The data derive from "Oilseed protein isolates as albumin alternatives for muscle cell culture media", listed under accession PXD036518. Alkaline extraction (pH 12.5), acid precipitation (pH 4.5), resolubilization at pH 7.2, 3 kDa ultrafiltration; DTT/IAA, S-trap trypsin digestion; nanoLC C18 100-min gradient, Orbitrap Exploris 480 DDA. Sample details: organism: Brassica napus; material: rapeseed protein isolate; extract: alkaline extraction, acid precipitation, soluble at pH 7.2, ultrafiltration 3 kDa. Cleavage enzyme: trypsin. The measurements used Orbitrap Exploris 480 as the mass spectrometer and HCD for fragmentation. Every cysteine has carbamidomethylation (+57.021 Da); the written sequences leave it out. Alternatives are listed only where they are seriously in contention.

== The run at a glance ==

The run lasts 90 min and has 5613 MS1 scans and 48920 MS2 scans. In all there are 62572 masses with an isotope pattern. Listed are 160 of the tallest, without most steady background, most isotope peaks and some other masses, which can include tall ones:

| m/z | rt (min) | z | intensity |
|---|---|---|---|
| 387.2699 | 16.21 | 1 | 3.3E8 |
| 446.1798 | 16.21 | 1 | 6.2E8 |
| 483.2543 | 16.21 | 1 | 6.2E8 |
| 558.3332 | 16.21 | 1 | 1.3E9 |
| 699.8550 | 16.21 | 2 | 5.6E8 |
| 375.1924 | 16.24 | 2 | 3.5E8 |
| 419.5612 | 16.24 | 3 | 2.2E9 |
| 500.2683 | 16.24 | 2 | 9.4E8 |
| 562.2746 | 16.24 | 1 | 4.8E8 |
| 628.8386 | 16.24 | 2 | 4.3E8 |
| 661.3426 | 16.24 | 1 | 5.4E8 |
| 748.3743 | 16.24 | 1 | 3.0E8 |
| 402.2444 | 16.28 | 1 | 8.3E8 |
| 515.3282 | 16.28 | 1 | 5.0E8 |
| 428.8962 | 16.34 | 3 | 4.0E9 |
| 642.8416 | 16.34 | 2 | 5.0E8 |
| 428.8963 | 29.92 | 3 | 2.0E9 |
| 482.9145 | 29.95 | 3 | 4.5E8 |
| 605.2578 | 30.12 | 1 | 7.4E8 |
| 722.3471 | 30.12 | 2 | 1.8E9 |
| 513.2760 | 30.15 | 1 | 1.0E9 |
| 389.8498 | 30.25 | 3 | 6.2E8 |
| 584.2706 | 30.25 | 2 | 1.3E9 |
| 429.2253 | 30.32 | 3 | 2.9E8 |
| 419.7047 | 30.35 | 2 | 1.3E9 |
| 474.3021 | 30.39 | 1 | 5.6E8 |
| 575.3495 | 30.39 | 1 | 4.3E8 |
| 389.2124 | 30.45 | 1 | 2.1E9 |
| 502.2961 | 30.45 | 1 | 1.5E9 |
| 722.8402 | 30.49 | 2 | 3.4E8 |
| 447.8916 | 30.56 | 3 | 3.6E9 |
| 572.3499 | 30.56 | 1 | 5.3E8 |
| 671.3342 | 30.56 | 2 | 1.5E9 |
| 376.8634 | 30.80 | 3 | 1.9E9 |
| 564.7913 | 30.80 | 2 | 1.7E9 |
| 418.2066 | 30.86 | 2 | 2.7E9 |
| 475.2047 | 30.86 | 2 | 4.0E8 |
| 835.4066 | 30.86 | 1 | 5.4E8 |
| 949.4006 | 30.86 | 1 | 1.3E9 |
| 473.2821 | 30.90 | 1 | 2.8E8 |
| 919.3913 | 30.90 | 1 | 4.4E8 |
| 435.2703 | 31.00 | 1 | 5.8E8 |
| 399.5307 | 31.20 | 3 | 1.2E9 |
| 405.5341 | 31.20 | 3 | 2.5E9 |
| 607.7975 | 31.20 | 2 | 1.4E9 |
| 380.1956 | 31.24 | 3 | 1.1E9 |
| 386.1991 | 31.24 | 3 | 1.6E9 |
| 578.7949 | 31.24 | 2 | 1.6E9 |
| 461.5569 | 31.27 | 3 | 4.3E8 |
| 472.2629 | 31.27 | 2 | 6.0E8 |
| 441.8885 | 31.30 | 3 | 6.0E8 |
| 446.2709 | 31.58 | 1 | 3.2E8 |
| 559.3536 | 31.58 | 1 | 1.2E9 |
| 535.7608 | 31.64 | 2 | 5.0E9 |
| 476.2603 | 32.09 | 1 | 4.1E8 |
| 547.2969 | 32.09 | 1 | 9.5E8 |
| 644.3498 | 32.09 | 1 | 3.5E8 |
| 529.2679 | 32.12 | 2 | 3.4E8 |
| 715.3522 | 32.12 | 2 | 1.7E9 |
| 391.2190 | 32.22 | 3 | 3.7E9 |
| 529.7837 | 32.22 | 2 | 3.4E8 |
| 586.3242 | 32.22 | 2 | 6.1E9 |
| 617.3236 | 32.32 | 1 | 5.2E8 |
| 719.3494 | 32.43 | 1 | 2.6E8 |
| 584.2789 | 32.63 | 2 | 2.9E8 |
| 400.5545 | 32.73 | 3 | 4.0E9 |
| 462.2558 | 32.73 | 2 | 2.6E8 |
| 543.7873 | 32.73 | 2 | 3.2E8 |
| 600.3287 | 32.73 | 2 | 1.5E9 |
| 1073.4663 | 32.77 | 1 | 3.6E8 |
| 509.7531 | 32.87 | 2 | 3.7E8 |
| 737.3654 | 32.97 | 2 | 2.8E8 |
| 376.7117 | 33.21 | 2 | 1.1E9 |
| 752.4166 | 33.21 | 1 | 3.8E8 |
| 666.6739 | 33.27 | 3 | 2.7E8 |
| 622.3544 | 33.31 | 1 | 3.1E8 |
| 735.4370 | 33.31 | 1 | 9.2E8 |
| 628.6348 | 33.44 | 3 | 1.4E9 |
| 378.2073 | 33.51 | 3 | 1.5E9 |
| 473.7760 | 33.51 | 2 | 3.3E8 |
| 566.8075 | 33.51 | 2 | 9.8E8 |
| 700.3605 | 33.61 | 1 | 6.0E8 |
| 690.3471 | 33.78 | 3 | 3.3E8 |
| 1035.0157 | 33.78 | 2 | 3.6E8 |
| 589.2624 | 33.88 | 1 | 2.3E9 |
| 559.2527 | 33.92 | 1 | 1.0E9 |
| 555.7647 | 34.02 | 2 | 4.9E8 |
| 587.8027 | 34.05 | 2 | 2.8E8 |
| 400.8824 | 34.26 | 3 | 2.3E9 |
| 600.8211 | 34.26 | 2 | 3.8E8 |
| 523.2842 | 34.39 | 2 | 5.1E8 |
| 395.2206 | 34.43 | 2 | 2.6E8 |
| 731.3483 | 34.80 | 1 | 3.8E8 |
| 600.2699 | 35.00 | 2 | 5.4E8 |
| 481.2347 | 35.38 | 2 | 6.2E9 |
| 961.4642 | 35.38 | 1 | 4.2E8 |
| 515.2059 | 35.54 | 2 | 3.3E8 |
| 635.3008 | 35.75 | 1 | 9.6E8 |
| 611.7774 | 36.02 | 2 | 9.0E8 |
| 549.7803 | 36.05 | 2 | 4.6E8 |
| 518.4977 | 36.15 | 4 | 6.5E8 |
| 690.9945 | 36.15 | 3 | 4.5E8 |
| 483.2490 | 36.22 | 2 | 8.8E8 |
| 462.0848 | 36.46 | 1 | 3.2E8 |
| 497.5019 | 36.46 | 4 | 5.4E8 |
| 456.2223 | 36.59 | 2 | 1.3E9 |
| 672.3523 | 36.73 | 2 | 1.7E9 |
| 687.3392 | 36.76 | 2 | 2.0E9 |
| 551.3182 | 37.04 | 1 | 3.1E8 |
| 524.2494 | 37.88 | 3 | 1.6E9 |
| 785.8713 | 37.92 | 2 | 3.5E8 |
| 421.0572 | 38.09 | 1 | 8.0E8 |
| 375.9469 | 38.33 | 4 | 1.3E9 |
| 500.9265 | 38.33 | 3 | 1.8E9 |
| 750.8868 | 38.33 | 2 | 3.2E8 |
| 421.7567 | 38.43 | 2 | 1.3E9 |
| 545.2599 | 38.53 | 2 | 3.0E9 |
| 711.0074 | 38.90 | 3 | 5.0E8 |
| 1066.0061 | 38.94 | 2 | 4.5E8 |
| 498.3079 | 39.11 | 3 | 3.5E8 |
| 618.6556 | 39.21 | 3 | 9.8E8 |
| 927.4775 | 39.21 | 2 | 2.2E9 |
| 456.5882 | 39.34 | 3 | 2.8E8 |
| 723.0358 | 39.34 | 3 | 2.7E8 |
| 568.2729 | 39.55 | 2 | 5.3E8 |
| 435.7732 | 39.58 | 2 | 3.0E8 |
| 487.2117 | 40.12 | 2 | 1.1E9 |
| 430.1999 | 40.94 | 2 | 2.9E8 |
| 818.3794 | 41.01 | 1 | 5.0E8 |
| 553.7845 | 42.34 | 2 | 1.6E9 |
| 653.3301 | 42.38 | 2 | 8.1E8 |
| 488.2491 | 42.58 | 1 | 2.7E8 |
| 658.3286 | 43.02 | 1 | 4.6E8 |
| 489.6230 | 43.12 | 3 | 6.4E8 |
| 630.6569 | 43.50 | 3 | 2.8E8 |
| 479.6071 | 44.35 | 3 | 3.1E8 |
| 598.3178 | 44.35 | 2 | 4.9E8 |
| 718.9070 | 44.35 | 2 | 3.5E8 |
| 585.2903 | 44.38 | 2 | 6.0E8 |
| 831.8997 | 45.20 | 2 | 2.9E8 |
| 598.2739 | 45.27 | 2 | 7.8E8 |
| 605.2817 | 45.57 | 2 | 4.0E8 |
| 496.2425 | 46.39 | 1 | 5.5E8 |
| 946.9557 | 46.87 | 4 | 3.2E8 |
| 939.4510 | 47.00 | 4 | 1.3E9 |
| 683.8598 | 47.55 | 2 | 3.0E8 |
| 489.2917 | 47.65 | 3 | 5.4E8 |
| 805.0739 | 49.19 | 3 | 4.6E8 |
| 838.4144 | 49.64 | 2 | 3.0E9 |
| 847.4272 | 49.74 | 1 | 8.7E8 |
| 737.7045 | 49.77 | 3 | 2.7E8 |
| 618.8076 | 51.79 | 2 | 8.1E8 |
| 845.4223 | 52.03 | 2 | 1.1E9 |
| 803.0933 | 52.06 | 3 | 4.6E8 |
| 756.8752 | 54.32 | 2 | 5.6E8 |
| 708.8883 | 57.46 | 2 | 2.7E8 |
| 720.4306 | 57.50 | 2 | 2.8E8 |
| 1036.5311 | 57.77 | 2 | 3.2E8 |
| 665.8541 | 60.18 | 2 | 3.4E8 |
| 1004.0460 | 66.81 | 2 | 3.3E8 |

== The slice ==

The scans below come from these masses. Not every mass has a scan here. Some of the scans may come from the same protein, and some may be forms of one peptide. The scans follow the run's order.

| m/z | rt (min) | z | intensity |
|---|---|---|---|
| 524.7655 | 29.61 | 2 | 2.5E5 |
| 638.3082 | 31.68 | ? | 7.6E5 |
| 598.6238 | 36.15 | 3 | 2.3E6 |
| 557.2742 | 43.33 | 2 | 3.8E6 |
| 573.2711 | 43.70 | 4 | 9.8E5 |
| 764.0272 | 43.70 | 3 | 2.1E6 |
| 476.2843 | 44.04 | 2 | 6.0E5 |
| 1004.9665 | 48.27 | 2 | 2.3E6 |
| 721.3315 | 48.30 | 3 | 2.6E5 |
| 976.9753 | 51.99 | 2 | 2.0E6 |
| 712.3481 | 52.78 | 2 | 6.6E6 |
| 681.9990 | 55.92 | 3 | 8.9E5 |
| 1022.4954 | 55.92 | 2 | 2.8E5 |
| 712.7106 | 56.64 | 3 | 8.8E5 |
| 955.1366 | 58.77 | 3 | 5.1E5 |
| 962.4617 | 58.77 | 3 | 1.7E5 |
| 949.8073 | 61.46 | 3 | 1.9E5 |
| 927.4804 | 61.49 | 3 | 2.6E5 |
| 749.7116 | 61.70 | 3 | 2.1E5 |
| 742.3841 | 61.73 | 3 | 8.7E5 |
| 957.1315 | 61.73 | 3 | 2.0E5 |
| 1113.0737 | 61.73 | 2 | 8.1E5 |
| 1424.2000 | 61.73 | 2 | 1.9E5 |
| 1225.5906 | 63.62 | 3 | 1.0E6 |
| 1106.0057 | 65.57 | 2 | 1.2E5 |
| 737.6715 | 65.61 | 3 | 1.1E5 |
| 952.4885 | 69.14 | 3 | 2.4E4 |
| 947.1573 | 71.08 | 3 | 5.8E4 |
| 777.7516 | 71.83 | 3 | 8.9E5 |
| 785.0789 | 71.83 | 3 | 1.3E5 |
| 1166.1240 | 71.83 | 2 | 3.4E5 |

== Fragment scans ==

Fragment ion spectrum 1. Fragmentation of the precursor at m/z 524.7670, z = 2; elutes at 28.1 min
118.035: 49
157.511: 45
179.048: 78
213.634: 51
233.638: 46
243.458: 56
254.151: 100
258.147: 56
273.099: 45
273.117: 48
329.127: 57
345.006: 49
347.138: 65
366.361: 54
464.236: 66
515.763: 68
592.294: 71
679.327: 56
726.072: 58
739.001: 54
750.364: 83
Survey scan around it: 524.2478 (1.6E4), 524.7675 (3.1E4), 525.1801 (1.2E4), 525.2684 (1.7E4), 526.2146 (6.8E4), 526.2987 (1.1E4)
Candidate: QGIASQTSEK
Certainty: highly likely
Next best: nothing close
Protein: Uncharacterized protein (HID58_005101, A0ABQ8E7P2)
Fragment matches: y2-H2O 258.147, y4 464.236, p-H2O(2+) 515.763, y5 592.294, y6 679.327, y7 750.364

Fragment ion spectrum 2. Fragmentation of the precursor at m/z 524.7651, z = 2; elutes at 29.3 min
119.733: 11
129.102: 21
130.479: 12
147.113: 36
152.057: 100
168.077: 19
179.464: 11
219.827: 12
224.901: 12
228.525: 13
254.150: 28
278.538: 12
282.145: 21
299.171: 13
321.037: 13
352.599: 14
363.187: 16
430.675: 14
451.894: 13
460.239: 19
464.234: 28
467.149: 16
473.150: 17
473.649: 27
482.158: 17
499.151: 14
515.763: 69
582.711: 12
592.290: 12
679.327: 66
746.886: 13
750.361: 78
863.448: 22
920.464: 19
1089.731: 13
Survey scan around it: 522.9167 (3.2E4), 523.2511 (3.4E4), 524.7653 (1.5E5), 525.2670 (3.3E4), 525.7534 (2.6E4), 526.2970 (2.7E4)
Same precursor as scan 1. Shared peaks include that scan's y4, y5, y6 and y7.
Candidate: QGIASQTSEK
Certainty: almost certain
Next best: nothing close
Protein: Uncharacterized protein (HID58_005101, A0ABQ8E7P2)
Fragment matches: y1-H2O 129.102, y1 147.113, b2-H2O 168.077, b3-NH3 282.145, b3 299.171, y3 363.187, y4 464.234, p-H2O(2+) 515.763, y5 592.290, y6 679.327, y7 750.361, y8 863.448, y9 920.464

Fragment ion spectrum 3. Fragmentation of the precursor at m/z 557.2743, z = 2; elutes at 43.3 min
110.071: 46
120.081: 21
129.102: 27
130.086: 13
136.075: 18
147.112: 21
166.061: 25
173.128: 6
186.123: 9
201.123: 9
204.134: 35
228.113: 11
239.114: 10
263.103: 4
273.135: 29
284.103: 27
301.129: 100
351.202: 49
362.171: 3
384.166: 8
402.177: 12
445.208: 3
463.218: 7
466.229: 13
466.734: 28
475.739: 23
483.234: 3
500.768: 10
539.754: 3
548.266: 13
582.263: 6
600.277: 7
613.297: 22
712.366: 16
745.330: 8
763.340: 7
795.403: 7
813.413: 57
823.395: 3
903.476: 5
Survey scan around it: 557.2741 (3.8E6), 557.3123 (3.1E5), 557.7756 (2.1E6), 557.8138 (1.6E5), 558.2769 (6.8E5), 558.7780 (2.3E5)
Candidate: YHTVFDFGK
Certainty: almost certain
Next best: nothing close
Protein: hypothetical protein (BnaA09g47450D, A0A078HBF3)
Fragment matches: immonium H 110.071, immonium F 120.081, y1-H2O 129.102, y1-NH3 130.086, immonium Y 136.075, y1 147.112, int. TV-CO 173.128, y2-H2O 186.123, int. TV 201.123, y2 204.134, int. HT 239.114, int. FD 263.103, a2 273.135, b2 301.129, y3 351.202, int. VFD 362.171, b3-H2O 384.166, b3 402.177, int. TVFD 463.218, y4 466.229, y8-H2O(2+) 466.734, y8(2+) 475.739, b4-H2O 483.234, p-H2O(2+) 548.266, y5 613.297, y6 712.366, b6-H2O 745.330, b6 763.340, y7-H2O 795.403, y7 813.413

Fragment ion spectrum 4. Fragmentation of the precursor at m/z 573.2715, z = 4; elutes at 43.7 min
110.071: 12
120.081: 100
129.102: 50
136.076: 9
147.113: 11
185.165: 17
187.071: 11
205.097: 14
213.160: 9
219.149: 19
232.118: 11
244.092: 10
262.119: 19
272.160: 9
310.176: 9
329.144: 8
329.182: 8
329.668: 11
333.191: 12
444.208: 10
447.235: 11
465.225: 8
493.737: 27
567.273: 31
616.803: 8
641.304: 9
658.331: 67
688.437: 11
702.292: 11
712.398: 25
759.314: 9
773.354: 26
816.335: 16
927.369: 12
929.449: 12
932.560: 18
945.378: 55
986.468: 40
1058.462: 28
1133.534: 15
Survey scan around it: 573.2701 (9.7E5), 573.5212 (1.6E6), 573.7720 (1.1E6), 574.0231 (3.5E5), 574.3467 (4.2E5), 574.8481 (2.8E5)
Candidate: KAEDEEGGELVFGGVDPNHYK
Certainty: almost certain
Next best: nothing close
Protein: hypothetical protein (BnaA09g47450D, A0A078HBF3)
Fragment matches: immonium H 110.071, immonium F 120.081, y1-H2O 129.102, immonium Y 136.076, y1 147.113, int. LV-CO 185.165, int. EG 187.071, int. FG 205.097, int. LV 213.160, int. EGG 244.092, int. FGG 262.119, y2 310.176, int. GGVD 329.144, b3 329.182, y5(2+) 329.668, b4 444.208, y3 447.235, y8(2+) 465.225, y9(2+) 493.737, y10(2+) 567.273, y11(2+) 616.803, y5-NH3 641.304, y5 658.331, b6 702.292, b7 759.314, y6 773.354, b8 816.335, b9-H2O 927.369, y8 929.449, b9 945.378, y9 986.468, b10 1058.462, y10 1133.534

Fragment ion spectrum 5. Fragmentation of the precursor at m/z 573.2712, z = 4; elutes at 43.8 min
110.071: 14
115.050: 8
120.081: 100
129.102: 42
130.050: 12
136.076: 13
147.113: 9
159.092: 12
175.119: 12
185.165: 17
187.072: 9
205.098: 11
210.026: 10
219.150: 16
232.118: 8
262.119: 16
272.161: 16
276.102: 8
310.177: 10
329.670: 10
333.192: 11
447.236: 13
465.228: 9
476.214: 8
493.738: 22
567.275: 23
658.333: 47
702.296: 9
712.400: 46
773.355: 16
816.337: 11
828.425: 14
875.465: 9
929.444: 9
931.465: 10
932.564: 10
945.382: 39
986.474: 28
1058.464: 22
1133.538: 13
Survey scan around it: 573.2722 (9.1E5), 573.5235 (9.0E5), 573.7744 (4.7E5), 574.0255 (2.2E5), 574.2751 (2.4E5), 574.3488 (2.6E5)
The same precursor as scan 4 and at about the same time. Recurring here: scan 4's y5(2+), y6, y8, y8(2+), y9, y9(2+), y10 and y10(2+).
Candidate: KAEDEEGGELVFGGVDPNHYK
Certainty: almost certain
Next best: nothing close
Protein: hypothetical protein (BnaA09g47450D, A0A078HBF3)
Fragment matches: immonium H 110.071, int. GG 115.050, immonium F 120.081, y1-H2O 129.102, immonium Y 136.076, y1 147.113, int. EG 187.072, int. FG 205.098, int. FGG 262.119, y2 310.177, y5(2+) 329.670, y3 447.236, y8(2+) 465.228, y9(2+) 493.738, y10(2+) 567.275, y5 658.333, b6 702.296, y6 773.355, b8 816.337, y8 929.444, b9 945.382, y9 986.474, b10 1058.464, y10 1133.538

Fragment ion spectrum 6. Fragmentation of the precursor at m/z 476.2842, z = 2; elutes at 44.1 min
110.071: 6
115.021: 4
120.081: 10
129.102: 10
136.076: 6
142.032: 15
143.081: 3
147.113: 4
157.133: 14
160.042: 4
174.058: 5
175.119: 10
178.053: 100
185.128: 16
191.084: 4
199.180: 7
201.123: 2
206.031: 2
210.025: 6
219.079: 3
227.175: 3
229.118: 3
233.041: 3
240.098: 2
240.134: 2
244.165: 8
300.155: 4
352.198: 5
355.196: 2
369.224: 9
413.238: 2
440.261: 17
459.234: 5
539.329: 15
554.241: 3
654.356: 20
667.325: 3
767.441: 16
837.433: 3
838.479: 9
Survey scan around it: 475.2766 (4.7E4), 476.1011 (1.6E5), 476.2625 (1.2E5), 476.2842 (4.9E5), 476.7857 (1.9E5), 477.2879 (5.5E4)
Candidate: IALDVAPPR
Certainty: almost certain
Next best: nothing close
Protein: hypothetical protein (BnaA09g47450D, A0A078HBF3)
Fragment matches: a2 157.133, y1 175.119, b2 185.128, int. ALD 300.155, y3-NH3 352.198, y3 369.224, b4 413.238, y4 440.261, y5 539.329, y6 654.356, y7 767.441, y8 838.479

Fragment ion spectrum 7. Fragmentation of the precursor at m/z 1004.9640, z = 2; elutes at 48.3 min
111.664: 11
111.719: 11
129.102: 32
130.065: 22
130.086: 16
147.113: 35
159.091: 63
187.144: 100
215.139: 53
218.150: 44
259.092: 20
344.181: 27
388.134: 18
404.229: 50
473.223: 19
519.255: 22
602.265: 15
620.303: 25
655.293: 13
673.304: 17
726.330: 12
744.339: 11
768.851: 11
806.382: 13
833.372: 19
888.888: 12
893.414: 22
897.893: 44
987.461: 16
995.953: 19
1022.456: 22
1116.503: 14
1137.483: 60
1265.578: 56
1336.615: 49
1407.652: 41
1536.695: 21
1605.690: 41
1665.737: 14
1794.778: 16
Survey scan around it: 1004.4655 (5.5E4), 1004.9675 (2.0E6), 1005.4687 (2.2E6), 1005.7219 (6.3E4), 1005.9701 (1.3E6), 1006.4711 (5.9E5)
Candidate: no peptide assigned

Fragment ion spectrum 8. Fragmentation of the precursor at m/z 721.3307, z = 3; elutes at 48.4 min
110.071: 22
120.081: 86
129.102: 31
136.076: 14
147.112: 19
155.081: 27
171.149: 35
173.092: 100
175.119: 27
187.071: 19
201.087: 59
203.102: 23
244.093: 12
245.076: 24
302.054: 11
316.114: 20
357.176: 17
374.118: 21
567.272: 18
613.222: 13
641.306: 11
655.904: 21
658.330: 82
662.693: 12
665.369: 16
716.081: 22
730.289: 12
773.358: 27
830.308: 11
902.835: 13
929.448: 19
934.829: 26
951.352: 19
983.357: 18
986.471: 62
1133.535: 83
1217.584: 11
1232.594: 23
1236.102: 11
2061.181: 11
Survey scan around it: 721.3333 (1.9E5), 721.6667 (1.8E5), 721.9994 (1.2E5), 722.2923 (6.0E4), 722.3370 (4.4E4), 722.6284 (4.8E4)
Relative to scan 5, the neutral mass is about 128.09 Da lighter. Shared peaks include scan 5's y1, y5, y6, y8, y9, y10 and y10(2+).
Candidate: AEDEEGGELVFGGVDPNHYK
Certainty: highly likely
Next best: nothing close
Protein: hypothetical protein (BnaA09g47450D, A0A078HBF3)
Fragment matches: immonium H 110.071, immonium F 120.081, y1-H2O 129.102, immonium Y 136.076, y1 147.112, a2 173.092, int. EG 187.071, b2 201.087, int. EGG 244.093, int. ED 245.076, b3 316.114, int. GGEL 357.176, int. EDE 374.118, y10(2+) 567.272, y5-NH3 641.306, y5 658.330, y6 773.358, y8 929.448, y9 986.471, y10 1133.535, y11 1232.594

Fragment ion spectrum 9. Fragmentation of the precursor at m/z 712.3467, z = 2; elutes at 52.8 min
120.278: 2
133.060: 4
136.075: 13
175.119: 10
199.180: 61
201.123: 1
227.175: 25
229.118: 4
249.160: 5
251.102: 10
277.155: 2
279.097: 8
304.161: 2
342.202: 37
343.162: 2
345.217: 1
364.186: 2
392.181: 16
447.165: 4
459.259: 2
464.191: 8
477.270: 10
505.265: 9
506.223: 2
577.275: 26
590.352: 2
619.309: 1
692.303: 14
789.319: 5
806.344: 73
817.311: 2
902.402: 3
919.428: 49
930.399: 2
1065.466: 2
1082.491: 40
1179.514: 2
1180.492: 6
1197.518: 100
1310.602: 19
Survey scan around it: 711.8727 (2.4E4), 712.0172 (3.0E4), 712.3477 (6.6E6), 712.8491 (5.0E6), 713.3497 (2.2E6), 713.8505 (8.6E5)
Candidate: ILDYINDLCER
Certainty: almost certain
Next best: nothing close
Protein: hypothetical protein (BnaA09g47450D, A0A078HBF3)
Fragment matches: immonium Y 136.075, y1 175.119, a2 199.180, int. LD-CO 201.123, b2 227.175, int. LD 229.118, int. YI-CO 249.160, int. DY-CO 251.102, int. YI 277.155, int. DY 279.097, y2 304.161, b3 342.202, int. IND 343.162, int. LDY 392.181, y3-NH3 447.165, y3 464.191, a4 477.270, b4 505.265, int. DYIN 506.223, y4 577.275, y5 692.303, y6-NH3 789.319, y6 806.344, y7-NH3 902.402, y7 919.428, y8-NH3 1065.466, y8 1082.491, y9-H2O 1179.514, y9-NH3 1180.492, y9 1197.518, y10 1310.602

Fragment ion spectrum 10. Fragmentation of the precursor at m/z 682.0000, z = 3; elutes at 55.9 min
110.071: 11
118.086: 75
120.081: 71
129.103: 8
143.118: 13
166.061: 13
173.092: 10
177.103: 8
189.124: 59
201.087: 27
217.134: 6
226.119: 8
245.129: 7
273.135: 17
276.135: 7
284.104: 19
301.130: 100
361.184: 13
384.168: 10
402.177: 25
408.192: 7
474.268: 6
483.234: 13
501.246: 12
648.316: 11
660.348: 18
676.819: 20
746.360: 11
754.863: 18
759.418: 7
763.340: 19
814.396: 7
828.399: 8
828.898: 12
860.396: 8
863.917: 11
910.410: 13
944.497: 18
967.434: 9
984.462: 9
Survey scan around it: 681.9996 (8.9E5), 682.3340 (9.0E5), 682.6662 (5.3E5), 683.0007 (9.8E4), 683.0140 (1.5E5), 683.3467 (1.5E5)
Against scan 3, this peptide measures about 930.44 Da heavier. The peaks in common include scan 3's b2, b3 and b6.
Candidate: YHTVFDFGKEQVGFAEAV
Certainty: almost certain
Next best: nothing close
Protein: hypothetical protein (BnaA09g47450D, A0A078HBF3)
Fragment matches: immonium H 110.071, y1 118.086, immonium F 120.081, int. AE-CO 173.092, y2 189.124, int. AE 201.087, a2 273.135, int. GFA 276.135, b2 301.130, b3-H2O 384.168, b3 402.177, b4-H2O 483.234, b4 501.246, b5 648.316, b11(2+) 676.819, b13(2+) 754.863, b6 763.340, b14(2+) 828.399, b14(2+) 13C 828.898, b15(2+) 863.917, b7 910.410, b8 967.434

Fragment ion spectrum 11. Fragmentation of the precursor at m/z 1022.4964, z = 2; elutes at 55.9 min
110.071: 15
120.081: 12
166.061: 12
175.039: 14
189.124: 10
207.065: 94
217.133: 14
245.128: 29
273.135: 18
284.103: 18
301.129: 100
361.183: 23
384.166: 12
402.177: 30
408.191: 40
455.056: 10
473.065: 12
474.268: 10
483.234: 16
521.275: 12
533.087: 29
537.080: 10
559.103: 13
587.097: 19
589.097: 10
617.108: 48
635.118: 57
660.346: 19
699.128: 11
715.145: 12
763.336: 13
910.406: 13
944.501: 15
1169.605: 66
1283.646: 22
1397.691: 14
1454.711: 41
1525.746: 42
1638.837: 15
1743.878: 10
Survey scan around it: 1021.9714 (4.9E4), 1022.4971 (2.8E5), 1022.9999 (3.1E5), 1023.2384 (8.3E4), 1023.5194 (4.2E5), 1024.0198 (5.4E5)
The same neutral mass as scan 10, at another charge and at about the same time. Shared peaks include that scan's b2, b3, b6, b7 and y2.
Candidate: YHTVFDFGKEQVGFAEAV
Certainty: more likely than not
Next best: YHTVFDFGKERVGFAEAA (less likely)
Protein: hypothetical protein (BnaA09g47450D, A0A078HBF3), if the peptide is right
Fragment matches (best match): immonium H 110.071, immonium F 120.081, y2 189.124, a2 273.135, b2 301.129, b3-H2O 384.166, b3 402.177, b4-H2O 483.234, b6 763.336, b7 910.406, y14-H2O 1525.746, y16 1743.878

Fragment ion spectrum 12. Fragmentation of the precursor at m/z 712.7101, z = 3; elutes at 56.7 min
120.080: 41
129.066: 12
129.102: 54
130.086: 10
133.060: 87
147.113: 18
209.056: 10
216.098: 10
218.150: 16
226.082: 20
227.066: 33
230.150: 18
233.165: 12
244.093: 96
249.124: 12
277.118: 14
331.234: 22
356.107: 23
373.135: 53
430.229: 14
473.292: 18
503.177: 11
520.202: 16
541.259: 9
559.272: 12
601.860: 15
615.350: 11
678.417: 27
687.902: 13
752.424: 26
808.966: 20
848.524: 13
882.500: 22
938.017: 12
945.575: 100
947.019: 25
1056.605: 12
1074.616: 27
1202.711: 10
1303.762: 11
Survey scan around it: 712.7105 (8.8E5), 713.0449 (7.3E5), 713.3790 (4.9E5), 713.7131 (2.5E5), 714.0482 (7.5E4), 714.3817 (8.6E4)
Candidate: DQEFIEATKEPGITFVLAK
Certainty: almost certain
Next best: nothing close
Protein: hypothetical protein (BnaA09g47450D, A0A078HBF3)
Fragment matches: immonium F 120.080, y1-H2O 129.102, y1-NH3 130.086, y1 147.113, a2 216.098, y2 218.150, b2-H2O 226.082, b2-NH3 227.066, int. TK 230.150, b2 244.093, int. TF 249.124, int. EF 277.118, y3 331.234, b3-NH3 356.107, b3 373.135, int. EATK 430.229, y9(2+) 473.292, b4-NH3 503.177, b4 520.202, y11(2+) 601.860, int. PGITFV 615.350, y6 678.417, y13(2+) 687.902, y14(2+) 752.424, y15(2+) 808.966, y8 848.524, y16(2+) 882.500, y17-H2O(2+) 938.017, y9 945.575, y17(2+) 947.019, y10-H2O 1056.605, y10 1074.616, y11 1202.711, y12 1303.762

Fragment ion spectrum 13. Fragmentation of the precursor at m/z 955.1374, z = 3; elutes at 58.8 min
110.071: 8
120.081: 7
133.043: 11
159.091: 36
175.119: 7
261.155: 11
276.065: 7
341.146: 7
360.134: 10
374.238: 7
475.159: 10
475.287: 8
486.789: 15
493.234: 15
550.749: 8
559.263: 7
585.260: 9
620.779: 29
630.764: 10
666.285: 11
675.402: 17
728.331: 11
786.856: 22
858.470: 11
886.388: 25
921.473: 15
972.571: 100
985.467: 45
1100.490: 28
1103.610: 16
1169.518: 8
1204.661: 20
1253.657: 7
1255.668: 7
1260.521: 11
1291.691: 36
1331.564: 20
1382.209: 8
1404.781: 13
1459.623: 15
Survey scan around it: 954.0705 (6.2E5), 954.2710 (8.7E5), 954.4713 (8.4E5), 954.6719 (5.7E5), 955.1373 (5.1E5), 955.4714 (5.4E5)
Candidate: LPSPM(ox)GESAVDCAQLSTMPTVSLTIGGK
Certainty: about even
Next best: IPSPM(ox)GESAVDCAQLSTMPTVSLTIGGK (about even); PLSPM(ox)GESAVDCAQLSTMPTVSLTIGGK (less likely)
Protein: hypothetical protein (BnaA09g47450D, A0A078HBF3)
Fragment matches (best match): immonium C(cam) 133.043, y3 261.155, int. DC 276.065, int. CAQ 360.134, y4 374.238, int. DCAQ 475.159, y5 475.287, y10(2+) 486.789, y7 675.402, b7 728.331, b9 886.388, y10 972.571, b10 985.467, b11 1100.490, y11 1103.610, y12 1204.661, b12 1260.521, y13 1291.691, b13 1331.564, y14 1404.781, b14 1459.623

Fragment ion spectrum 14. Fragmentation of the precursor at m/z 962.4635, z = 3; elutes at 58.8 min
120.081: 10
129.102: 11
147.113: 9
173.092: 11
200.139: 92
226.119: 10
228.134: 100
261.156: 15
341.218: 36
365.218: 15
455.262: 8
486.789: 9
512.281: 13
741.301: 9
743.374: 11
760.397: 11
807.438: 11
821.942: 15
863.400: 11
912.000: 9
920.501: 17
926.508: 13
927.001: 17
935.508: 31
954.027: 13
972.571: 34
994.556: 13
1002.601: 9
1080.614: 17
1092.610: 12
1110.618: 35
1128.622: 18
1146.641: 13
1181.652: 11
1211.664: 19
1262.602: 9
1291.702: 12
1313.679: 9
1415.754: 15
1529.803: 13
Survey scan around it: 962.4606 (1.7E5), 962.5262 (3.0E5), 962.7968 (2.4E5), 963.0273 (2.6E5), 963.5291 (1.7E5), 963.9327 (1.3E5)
Candidate: LPSPM(ox)GESAVDCAQLSTMPTVSLTIGGK plus a sodium ion in place of a proton (+21.982 Da), site not determined
Certainty: less likely
Next best: IPSPM(ox)GESAVDCAQLSTMPTVSLTIGGK plus a sodium ion in place of a proton (+21.982 Da), site not determined (less likely)
Protein: hypothetical protein (BnaA09g47450D, A0A078HBF3), if the peptide is right
Fragment matches (best match): y1-H2O 129.102, y1 147.113, y3 261.156, y10(2+) 486.789, y25(3+) 863.400, y10 972.571, y13 1291.702

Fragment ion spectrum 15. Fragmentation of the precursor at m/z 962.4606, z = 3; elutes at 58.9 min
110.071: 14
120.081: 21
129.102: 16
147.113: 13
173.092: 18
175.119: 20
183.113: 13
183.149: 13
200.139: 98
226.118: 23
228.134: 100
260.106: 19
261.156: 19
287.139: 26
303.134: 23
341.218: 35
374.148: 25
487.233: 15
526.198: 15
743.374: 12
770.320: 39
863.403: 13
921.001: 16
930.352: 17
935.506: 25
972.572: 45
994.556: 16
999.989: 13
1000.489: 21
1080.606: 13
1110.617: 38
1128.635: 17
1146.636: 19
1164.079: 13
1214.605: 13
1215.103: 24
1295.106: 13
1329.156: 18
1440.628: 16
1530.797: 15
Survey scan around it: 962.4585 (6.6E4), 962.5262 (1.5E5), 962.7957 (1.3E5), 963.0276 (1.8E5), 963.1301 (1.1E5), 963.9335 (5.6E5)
Candidate: no confident match

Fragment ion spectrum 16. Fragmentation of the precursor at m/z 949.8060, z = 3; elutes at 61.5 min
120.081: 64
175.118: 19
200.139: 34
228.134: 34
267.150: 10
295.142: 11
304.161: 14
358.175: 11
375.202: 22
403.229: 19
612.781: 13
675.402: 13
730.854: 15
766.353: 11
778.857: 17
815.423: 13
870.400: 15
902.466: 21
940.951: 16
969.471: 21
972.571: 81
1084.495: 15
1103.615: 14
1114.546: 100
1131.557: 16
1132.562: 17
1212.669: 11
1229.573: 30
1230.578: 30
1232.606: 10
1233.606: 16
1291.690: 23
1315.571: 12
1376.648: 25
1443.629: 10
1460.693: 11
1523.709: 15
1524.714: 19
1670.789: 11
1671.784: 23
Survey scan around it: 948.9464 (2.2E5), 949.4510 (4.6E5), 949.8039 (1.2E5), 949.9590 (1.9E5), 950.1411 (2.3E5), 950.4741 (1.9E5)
Candidate: LPSPMGESAVDCAQLSTMPTVSLTIGGK
Certainty: about even
Next best: IPSPMGESAVDCAQLSTMPTVSLTIGGK (about even)
Protein: hypothetical protein (BnaA09g47450D, A0A078HBF3)
Fragment matches (best match): int. IGG 228.134, y7 675.402, b9 870.400, b10 969.471, y10 972.571, b11 1084.495, y11 1103.615, y13 1291.690, b13 1315.571, b14 1443.629

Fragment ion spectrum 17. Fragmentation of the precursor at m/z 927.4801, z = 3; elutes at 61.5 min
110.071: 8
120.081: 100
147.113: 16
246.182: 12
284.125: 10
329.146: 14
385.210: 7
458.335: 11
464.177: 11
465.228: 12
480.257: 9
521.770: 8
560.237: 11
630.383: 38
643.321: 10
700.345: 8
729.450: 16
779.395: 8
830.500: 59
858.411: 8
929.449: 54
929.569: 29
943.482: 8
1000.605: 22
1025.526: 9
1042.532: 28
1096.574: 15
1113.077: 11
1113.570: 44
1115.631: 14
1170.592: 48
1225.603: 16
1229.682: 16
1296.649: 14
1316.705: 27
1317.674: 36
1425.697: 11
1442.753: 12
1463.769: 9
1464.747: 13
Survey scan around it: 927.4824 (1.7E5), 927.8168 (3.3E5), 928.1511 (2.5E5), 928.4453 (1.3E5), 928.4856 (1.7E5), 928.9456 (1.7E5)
Candidate: SAAIHYGTGAIAGFFSNDAVTVGDLVVK
Certainty: almost certain
Next best: nothing close
Protein: hypothetical protein (BnaA09g47450D, A0A078HBF3)
Fragment matches: immonium H 110.071, immonium F 120.081, y1 147.113, y2 246.182, int. VGDL 385.210, y4 458.335, int. FSND 464.177, b10(2+) 465.228, b5 480.257, b11(2+) 521.770, y6 630.383, b6 643.321, b7 700.345, y7 729.450, y8 830.500, b9 858.411, b10 929.449, y9 929.569, y10 1000.605, b11 1042.532, b12 1113.570, y11 1115.631, b13 1170.592, y12 1229.682, y13 1316.705, y14 1463.769
Further peaks fit a co-eluting peptide: APDFEAEAVFDQEFIK/2 at m/z 928.44, with b3 284.125, b5 560.237, y6 779.395, y8 1025.526, y9 1096.574, y10 1225.603, y11 1296.649, y12 1425.697

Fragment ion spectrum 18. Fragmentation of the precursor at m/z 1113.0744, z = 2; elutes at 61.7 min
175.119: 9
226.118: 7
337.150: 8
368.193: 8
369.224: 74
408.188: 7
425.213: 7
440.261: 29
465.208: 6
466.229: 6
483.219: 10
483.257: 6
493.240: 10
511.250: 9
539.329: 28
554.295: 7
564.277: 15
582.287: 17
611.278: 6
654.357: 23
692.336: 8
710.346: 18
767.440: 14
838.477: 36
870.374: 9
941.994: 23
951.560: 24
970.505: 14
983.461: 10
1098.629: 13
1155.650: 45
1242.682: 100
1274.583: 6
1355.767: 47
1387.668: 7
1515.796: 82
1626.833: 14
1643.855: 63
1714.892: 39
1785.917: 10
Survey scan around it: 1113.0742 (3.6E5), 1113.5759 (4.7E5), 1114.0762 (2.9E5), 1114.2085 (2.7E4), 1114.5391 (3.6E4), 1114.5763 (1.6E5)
Compared with scan 6, the neutral mass is about 1273.58 Da heavier. The peaks in common include that scan's y1, y3, y4, y5, y6, y7 and y8.
Candidate: VGEGPAAQCISGFIALDVAPPR
Certainty: almost certain
Next best: nothing close
Protein: hypothetical protein (BnaA09g47450D, A0A078HBF3)
Fragment matches: y1 175.119, int. GPA 226.118, int. PAAQ 368.193, y3 369.224, y4 440.261, a6 483.257, b6-H2O 493.240, b6 511.250, y5 539.329, a7 554.295, b7-H2O 564.277, b7 582.287, y6 654.357, b8-H2O 692.336, b8 710.346, y7 767.440, y8 838.477, b9 870.374, y18(2+) 941.994, y9 951.560, y19(2+) 970.505, b10 983.461, y10 1098.629, y11 1155.650, y12 1242.682, b13 1274.583, y13 1355.767, b14 1387.668, y14 1515.796, y15-NH3 1626.833, y15 1643.855, y16 1714.892

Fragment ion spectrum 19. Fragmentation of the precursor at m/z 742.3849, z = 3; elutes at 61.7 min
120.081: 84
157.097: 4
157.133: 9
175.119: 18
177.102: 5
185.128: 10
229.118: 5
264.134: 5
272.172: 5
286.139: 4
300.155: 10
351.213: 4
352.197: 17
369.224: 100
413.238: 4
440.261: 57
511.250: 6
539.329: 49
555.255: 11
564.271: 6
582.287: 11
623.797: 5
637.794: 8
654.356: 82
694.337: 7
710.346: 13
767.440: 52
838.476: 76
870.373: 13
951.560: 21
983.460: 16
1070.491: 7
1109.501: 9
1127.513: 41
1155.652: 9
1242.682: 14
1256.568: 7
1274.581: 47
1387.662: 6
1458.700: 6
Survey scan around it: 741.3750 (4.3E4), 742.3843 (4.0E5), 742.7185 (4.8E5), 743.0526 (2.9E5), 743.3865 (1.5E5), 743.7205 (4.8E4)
Same neutral mass as scan 18, at another charge and at about the same time. The peaks in common include that scan's y4, y5, y6, y7, y8, y9, y11 and y12.
Candidate: VGEGPAAQCISGFIALDVAPPR
Certainty: almost certain
Next best: nothing close
Protein: hypothetical protein (BnaA09g47450D, A0A078HBF3)
Fragment matches: immonium F 120.081, b2 157.097, int. IA-CO 157.133, y1 175.119, int. IA 185.128, int. LD 229.118, y2 272.172, b3 286.139, int. ALD 300.155, y3-H2O 351.213, y3-NH3 352.197, y3 369.224, int. IALD 413.238, y4 440.261, b6 511.250, y5 539.329, b7-H2O 564.271, b7 582.287, y6 654.356, b8 710.346, y7 767.440, y8 838.476, b9 870.373, y9 951.560, b10 983.460, b11 1070.491, b12-H2O 1109.501, b12 1127.513, y11 1155.652, y12 1242.682, b13-H2O 1256.568, b13 1274.581, b14 1387.662, b15 1458.700

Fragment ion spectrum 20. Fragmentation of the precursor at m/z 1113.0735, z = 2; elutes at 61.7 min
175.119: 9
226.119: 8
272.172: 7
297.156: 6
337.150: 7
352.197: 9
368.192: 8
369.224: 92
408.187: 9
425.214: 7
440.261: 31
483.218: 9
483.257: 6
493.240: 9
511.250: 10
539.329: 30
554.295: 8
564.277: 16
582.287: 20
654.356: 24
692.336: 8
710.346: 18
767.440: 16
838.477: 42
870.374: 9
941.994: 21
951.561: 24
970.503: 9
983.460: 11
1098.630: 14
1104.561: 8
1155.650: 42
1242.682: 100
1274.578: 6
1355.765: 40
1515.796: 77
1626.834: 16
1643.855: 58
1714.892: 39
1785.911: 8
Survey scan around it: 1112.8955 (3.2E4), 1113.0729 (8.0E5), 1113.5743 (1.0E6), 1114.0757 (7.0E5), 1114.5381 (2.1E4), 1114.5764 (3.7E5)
Same neutral mass as scan 19, in a different charge state and at about the same time. Recurring here: scan 19's y4, y5, y6, y7, y8, y9, y11 and y12.
Candidate: VGEGPAAQCISGFIALDVAPPR
Certainty: almost certain
Next best: nothing close
Protein: hypothetical protein (BnaA09g47450D, A0A078HBF3)
Fragment matches: y1 175.119, int. GPA 226.119, y2 272.172, int. GPAA 297.156, y3-NH3 352.197, int. PAAQ 368.192, y3 369.224, y4 440.261, a6 483.257, b6-H2O 493.240, b6 511.250, y5 539.329, a7 554.295, b7-H2O 564.277, b7 582.287, y6 654.356, b8-H2O 692.336, b8 710.346, y7 767.440, y8 838.477, b9 870.374, y18(2+) 941.994, y9 951.561, y19(2+) 970.503, b10 983.460, y10 1098.630, p-NH3(2+) 1104.561, y11 1155.650, y12 1242.682, b13 1274.578, y13 1355.765, y14 1515.796, y15-NH3 1626.834, y15 1643.855, y16 1714.892

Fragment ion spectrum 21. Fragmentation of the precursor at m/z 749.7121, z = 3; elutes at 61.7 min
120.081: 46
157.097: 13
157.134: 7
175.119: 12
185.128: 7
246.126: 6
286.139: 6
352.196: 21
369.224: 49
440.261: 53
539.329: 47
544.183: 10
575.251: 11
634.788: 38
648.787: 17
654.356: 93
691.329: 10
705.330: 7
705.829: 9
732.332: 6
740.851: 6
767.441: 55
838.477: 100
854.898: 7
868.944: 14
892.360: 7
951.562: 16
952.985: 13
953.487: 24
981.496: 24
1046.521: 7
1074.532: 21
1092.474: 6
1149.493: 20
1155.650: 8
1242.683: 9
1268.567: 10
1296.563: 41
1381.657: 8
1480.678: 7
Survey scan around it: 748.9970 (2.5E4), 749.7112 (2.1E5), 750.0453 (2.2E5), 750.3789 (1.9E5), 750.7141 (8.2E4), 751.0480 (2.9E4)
Candidate: no reliable match

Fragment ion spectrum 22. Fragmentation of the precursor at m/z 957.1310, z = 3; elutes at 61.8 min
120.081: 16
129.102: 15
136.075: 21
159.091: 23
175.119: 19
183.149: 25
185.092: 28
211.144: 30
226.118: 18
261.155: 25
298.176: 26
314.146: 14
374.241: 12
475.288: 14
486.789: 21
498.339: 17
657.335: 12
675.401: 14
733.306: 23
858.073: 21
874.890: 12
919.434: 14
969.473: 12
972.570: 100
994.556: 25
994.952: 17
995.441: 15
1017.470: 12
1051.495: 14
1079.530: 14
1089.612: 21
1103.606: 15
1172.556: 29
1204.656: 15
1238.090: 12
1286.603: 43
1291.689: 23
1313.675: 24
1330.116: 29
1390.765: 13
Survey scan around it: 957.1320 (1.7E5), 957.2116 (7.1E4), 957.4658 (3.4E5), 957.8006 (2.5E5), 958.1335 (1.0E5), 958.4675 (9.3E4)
Candidate: LPSPMGESAVDCAQLSTMPTVSLTIGGK plus a sodium ion in place of a proton (+21.982 Da), site not determined
Certainty: about even
Next best: IPSPMGESAVDCAQLSTMPTVSLTIGGK plus a sodium ion in place of a proton (+21.982 Da), site not determined (about even)
Protein: hypothetical protein (BnaA09g47450D, A0A078HBF3)
Fragment matches (best match): y1-H2O 129.102, a2 183.149, int. PS 185.092, b2 211.144, y3 261.155, b3 298.176, y4 374.241, y5 475.288, y10(2+) 486.789, y7 675.401, y25(3+) 858.073, y27(3+) 919.434, b10 969.473, y10 972.570, y21(2+) 1079.530, y11 1103.606, y23(2+) 1172.556, y12 1204.656, y24(2+) 1238.090, y25(2+) 1286.603, y13 1291.689, y26(2+) 1330.116

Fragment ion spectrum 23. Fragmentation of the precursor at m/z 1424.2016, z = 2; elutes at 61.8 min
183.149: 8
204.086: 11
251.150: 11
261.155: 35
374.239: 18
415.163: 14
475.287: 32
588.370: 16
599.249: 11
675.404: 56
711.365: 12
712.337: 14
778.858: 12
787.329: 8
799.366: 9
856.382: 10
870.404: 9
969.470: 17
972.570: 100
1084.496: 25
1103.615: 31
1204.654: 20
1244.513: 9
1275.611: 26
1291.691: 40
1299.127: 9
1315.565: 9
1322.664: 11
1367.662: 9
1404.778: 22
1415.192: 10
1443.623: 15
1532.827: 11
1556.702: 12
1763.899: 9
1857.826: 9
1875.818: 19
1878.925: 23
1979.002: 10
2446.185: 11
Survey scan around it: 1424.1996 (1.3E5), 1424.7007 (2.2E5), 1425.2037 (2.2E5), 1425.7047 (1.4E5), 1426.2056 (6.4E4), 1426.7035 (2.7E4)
Candidate: LPSPMGESAVDCAQLSTMPTVSLTIGGK
Certainty: about even
Next best: IPSPMGESAVDCAQLSTMPTVSLTIGGK (about even)
Protein: hypothetical protein (BnaA09g47450D, A0A078HBF3)
Fragment matches (best match): a2 183.149, y3 261.155, y4 374.239, int. PMGE 415.163, y5 475.287, y6 588.370, int. PSPMGE 599.249, y7 675.404, b7 712.337, b8 799.366, b9 870.404, b10 969.470, y10 972.570, b11 1084.496, y11 1103.615, y12 1204.654, b12 1244.513, y25(2+) 1275.611, y13 1291.691, b13 1315.565, y27(2+) 1367.662, y14 1404.778, p-H2O(2+) 1415.192, b14 1443.623, y15 1532.827, b15 1556.702, y17 1763.899, b18-H2O 1857.826, b18 1875.818, y18 1878.925

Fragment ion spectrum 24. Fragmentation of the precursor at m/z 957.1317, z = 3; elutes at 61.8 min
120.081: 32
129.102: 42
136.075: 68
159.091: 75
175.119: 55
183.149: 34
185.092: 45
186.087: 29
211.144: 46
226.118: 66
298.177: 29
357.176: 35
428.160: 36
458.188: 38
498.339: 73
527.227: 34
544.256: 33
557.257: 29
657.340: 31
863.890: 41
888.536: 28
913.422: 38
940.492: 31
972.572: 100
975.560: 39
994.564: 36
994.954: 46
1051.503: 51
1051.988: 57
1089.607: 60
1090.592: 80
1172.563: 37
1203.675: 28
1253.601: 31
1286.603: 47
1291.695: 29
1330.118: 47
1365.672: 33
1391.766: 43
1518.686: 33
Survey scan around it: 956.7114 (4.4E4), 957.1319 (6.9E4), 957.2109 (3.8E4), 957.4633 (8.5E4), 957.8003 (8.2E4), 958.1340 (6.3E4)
Candidate: LPSPMGESAVDCAQLSTMPTVSLTIGGK + a sodium ion in place of a proton (+21.982 Da) (site open)
Certainty: less likely
Next best: IPSPMGESAVDCAQLSTMPTVSLTIGGK with a sodium ion in place of a proton (+21.982 Da) (unlocalised) (less likely)
Protein: hypothetical protein (BnaA09g47450D, A0A078HBF3), if the peptide is right
Fragment matches (best match): y1-H2O 129.102, a2 183.149, b2 211.144, b3 298.177, y10 972.572, y23(2+) 1172.563, y25(2+) 1286.603, y13 1291.695, y26(2+) 1330.118

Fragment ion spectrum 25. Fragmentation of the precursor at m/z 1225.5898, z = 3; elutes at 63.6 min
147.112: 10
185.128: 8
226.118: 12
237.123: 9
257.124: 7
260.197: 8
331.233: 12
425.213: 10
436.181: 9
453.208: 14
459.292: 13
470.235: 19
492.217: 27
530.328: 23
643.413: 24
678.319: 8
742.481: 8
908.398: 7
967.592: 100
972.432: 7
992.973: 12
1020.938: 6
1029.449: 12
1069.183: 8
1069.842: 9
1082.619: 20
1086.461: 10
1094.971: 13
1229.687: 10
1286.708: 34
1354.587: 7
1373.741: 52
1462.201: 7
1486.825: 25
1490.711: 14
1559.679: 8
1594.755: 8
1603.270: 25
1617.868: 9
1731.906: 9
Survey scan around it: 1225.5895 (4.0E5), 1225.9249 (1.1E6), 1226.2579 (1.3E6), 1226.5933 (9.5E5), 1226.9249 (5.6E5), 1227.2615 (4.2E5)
Candidate: no confident match

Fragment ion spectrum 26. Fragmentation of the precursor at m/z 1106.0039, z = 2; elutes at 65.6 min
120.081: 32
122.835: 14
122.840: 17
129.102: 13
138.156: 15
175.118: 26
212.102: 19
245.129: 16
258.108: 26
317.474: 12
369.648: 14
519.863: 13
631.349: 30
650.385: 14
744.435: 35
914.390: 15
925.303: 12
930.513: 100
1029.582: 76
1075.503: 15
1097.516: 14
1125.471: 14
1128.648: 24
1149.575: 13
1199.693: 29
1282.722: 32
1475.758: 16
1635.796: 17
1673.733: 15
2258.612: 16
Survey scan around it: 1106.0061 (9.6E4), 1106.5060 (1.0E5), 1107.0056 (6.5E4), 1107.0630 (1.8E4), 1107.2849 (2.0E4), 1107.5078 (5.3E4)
Candidate: DAACSACEM(ox)AVVWIQSQLR
Certainty: almost certain
Next best: nothing close
Protein: hypothetical protein (BnaA09g47450D, A0A078HBF3)
Fragment matches: y1 175.118, b3 258.108, y5 631.349, y6 744.435, y7 930.513, y8 1029.582, y9 1128.648, y10 1199.693, y11-CH4SO 1282.722, y12 1475.758, y13 1635.796

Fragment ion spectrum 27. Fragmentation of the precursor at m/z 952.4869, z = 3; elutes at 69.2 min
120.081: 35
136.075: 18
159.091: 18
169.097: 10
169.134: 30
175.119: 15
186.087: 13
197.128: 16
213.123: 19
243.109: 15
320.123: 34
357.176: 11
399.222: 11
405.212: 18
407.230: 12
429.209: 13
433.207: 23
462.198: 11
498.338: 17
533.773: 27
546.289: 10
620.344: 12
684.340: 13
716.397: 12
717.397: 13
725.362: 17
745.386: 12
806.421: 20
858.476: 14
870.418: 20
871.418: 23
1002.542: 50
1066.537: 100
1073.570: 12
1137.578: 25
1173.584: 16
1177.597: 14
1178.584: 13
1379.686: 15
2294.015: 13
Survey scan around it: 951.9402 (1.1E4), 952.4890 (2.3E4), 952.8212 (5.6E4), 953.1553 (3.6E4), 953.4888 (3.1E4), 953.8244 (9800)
Candidate: FDGILGLGFQEISVGNAAPVWYNM(ox)LK
Certainty: highly likely
Next best: nothing close
Protein: hypothetical protein (BnaA09g47450D, A0A078HBF3)
Fragment matches: immonium F 120.081, immonium Y 136.075, immonium W 159.091, int. AP 169.097, int. PV-CO 169.134, int. NA 186.087, int. PV 197.128, int. GNA 243.109, b3 320.123, int. DGIL 399.222, a4 405.212, y3 407.230, b4 433.207, int. GFQE 462.198, y8(2+) 533.773, b5 546.289, y5-CH4SO 620.344, y5 684.340, b7 716.397, y6-CH4SO 806.421, y6 870.418, y8-CH4SO 1002.542, y8 1066.537, y9-CH4SO 1073.570, y9 1137.578, b11 1177.597, y12 1379.686

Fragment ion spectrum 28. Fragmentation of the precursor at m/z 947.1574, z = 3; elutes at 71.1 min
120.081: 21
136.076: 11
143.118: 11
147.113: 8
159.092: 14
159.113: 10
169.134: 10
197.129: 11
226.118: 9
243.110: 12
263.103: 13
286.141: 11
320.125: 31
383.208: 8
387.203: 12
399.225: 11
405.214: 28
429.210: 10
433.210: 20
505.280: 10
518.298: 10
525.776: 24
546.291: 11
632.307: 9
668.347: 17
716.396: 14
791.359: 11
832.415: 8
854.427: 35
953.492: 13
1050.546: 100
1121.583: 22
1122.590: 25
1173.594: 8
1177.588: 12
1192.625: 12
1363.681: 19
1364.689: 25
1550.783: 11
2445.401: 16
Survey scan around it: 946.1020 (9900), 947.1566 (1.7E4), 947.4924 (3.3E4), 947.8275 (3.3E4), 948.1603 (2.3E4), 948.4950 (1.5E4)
Against scan 27, the neutral mass is about 15.99 Da lighter. The peaks in common include scan 27's b3, b4, b5, b7 and b11. Shifted by that mass, divided by the ion's charge: scan 27's y5 to 668.347, y6 to 854.427, y8 to 1050.546, y8(2+) to 525.776, y9 to 1121.583.
Candidate: FDGILGLGFQEISVGNAAPVWYNMLK
Certainty: almost certain
Next best: nothing close
Protein: hypothetical protein (BnaA09g47450D, A0A078HBF3)
Fragment matches: immonium F 120.081, immonium Y 136.076, y1 147.113, immonium W 159.092, int. PV-CO 169.134, int. PV 197.129, int. GNA 243.110, b2 263.103, int. DGI 286.141, b3 320.125, int. PVW 383.208, int. DGIL 399.225, a4 405.214, b4 433.210, y4 505.280, a5 518.298, y8(2+) 525.776, b5 546.291, y5 668.347, b7 716.396, int. PVWYNM 791.359, y6 854.427, y7 953.492, y8 1050.546, y9 1121.583, y9 13C 1122.590, b11 1177.588, y10 1192.625, y12 1363.681, y12 13C 1364.689

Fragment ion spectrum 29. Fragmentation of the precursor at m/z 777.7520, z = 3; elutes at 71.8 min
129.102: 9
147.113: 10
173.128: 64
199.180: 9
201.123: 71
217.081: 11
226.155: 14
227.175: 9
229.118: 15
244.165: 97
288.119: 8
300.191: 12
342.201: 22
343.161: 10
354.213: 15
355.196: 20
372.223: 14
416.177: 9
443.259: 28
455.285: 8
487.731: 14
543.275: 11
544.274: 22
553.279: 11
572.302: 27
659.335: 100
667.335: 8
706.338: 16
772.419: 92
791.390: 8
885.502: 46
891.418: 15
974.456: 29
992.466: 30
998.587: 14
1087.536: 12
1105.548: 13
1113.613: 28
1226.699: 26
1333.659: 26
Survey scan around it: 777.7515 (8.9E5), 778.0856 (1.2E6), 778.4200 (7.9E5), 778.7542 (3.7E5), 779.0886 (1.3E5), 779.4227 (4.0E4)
Candidate: TVVDQYGQTILDLLLSEAQPK
Certainty: almost certain
Next best: nothing close
Protein: hypothetical protein (BnaA09g47450D, A0A078HBF3)
Fragment matches: y1-H2O 129.102, y1 147.113, a2 173.128, int. IL-CO 199.180, b2 201.123, int. SE 217.081, y2-H2O 226.155, int. IL 227.175, int. LD 229.118, y2 244.165, int. SEA 288.119, b3 300.191, int. ILD 342.201, int. VDQ 343.161, y3-H2O 354.213, y3-NH3 355.196, y3 372.223, int. SEAQ 416.177, y4 443.259, int. ILDL 455.285, b5 543.275, y5 572.302, y6 659.335, b6 706.338, y7 772.419, y8 885.502, b8 891.418, b9-H2O 974.456, b9 992.466, y9 998.587, b10-H2O 1087.536, b10 1105.548, y10 1113.613, y11 1226.699, b12 1333.659

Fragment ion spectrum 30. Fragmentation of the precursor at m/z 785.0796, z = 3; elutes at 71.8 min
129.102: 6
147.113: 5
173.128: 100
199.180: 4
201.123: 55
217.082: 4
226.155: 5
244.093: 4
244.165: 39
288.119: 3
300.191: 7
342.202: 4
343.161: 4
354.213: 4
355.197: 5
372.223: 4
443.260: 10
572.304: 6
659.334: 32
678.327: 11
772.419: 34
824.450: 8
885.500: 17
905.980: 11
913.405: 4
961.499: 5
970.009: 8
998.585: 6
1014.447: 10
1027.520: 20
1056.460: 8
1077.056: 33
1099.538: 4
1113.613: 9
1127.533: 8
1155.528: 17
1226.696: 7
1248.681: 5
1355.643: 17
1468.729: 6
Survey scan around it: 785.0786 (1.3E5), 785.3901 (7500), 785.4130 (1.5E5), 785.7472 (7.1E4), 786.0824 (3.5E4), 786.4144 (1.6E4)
Candidate: unassigned

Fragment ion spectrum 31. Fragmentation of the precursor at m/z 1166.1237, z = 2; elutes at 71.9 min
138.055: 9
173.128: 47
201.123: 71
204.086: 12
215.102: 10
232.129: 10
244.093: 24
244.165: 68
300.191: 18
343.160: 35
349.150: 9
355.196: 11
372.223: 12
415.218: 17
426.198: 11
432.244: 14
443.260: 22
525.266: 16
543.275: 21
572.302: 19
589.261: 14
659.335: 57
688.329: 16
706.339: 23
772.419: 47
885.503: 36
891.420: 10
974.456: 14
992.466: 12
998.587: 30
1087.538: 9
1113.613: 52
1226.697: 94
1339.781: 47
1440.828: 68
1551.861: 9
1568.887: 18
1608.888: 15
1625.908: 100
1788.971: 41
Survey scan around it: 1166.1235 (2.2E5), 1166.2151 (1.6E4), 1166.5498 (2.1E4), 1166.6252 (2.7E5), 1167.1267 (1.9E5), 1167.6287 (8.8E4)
The same neutral mass as scan 29, at another charge and at about the same time. Recurring here: scan 29's y4, y5, y6, y7, y8, y9, y10 and y11.
Candidate: TVVDQYGQTILDLLLSEAQPK
Certainty: almost certain
Next best: nothing close
Protein: hypothetical protein (BnaA09g47450D, A0A078HBF3)
Fragment matches: a2 173.128, b2 201.123, int. VD 215.102, int. DQ 244.093, y2 244.165, b3 300.191, int. VDQ 343.160, int. QYG 349.150, y3-NH3 355.196, y3 372.223, b4 415.218, int. EAQP 426.198, y4 443.260, b5-H2O 525.266, b5 543.275, y5 572.302, y6 659.335, b6-H2O 688.329, b6 706.339, y7 772.419, y8 885.503, b8 891.420, b9-H2O 974.456, b9 992.466, y9 998.587, b10-H2O 1087.538, y10 1113.613, y11 1226.697, y12 1339.781, y13 1440.828, y14-NH3 1551.861, y14 1568.887, y15-NH3 1608.888, y15 1625.908, y16 1788.971

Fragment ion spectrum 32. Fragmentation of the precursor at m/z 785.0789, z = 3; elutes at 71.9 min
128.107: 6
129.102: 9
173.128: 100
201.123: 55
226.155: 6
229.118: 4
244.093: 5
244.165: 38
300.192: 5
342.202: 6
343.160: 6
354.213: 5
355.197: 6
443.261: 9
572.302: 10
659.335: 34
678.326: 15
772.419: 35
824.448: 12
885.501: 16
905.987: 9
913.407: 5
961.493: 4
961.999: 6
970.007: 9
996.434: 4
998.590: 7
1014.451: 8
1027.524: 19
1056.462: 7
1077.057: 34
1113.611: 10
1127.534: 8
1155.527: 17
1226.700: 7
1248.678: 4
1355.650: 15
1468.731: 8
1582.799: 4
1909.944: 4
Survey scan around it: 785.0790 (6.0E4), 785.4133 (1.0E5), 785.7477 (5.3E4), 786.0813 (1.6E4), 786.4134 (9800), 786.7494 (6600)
Candidate: unassigned

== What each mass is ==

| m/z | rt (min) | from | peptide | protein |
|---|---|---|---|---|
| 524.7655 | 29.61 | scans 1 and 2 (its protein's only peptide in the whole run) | QGIASQTSEK | Uncharacterized protein (A0ABQ8E7P2) (rests on one peptide) |
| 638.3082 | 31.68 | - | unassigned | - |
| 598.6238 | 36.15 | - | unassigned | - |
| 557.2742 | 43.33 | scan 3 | YHTVFDFGK | hypothetical protein (A0A078HBF3) |
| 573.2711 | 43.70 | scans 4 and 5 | KAEDEEGGELVFGGVDPNHYK | hypothetical protein (A0A078HBF3) |
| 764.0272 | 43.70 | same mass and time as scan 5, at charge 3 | KAEDEEGGELVFGGVDPNHYK | hypothetical protein (A0A078HBF3) |
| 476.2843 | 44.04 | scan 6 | IALDVAPPR | hypothetical protein (A0A078HBF3) |
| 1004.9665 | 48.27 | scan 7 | unassigned | - |
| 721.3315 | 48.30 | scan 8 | AEDEEGGELVFGGVDPNHYK | hypothetical protein (A0A078HBF3) |
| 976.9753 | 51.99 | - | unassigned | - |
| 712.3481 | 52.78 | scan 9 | ILDYINDLCER | hypothetical protein (A0A078HBF3) |
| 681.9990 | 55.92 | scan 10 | YHTVFDFGKEQVGFAEAV | hypothetical protein (A0A078HBF3) |
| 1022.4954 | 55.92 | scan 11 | YHTVFDFGKEQVGFAEAV (uncertain) | hypothetical protein (A0A078HBF3), if the peptide is right |
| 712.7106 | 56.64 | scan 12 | DQEFIEATKEPGITFVLAK | hypothetical protein (A0A078HBF3) |
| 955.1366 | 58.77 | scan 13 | LPSPM(ox)GESAVDCAQLSTMPTVSLTIGGK (I or L uncertain) | hypothetical protein (A0A078HBF3) |
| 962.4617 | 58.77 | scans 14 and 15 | LPSPM(ox)GESAVDCAQLSTMPTVSLTIGGK + a sodium ion in place of a proton (+21.982 Da) (site open) (only a guess) | hypothetical protein (A0A078HBF3), if the peptide is right |
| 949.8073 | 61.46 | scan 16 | LPSPMGESAVDCAQLSTMPTVSLTIGGK (I or L uncertain) | hypothetical protein (A0A078HBF3) |
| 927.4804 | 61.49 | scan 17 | SAAIHYGTGAIAGFFSNDAVTVGDLVVK | hypothetical protein (A0A078HBF3) |
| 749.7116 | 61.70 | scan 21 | unassigned | - |
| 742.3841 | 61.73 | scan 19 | VGEGPAAQCISGFIALDVAPPR | hypothetical protein (A0A078HBF3) |
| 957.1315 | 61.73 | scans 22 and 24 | LPSPMGESAVDCAQLSTMPTVSLTIGGK + a sodium ion in place of a proton (+21.982 Da) (site open) (I or L uncertain) | hypothetical protein (A0A078HBF3) |
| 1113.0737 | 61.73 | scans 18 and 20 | VGEGPAAQCISGFIALDVAPPR | hypothetical protein (A0A078HBF3) |
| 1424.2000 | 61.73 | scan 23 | LPSPMGESAVDCAQLSTMPTVSLTIGGK (I or L uncertain) | hypothetical protein (A0A078HBF3) |
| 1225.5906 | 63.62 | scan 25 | unassigned | - |
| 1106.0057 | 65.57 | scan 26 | DAACSACEM(ox)AVVWIQSQLR | hypothetical protein (A0A078HBF3) |
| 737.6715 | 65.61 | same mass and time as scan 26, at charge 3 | DAACSACEM(ox)AVVWIQSQLR | hypothetical protein (A0A078HBF3) |
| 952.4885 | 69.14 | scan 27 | FDGILGLGFQEISVGNAAPVWYNM(ox)LK | hypothetical protein (A0A078HBF3) |
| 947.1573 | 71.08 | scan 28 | FDGILGLGFQEISVGNAAPVWYNMLK | hypothetical protein (A0A078HBF3) |
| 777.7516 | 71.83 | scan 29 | TVVDQYGQTILDLLLSEAQPK | hypothetical protein (A0A078HBF3) |
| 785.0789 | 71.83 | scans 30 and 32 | unassigned | - |
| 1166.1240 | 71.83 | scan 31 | TVVDQYGQTILDLLLSEAQPK | hypothetical protein (A0A078HBF3) |

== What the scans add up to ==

- Scans 3, 4, 5, 6, 8, 9, 10, 12, 13, 16, 17, 18, 19, 20, 22, 23, 26, 27, 28, 29 and 31: 13 peptides of hypothetical protein (BnaA09g47450D, A0A078HBF3). These scans cover residues 248-320, 336-356, 428-448, 486-504, 512-550, 563-584 and 598-615 of its 615 residues. Scans 11, 14 and 24 may belong here too.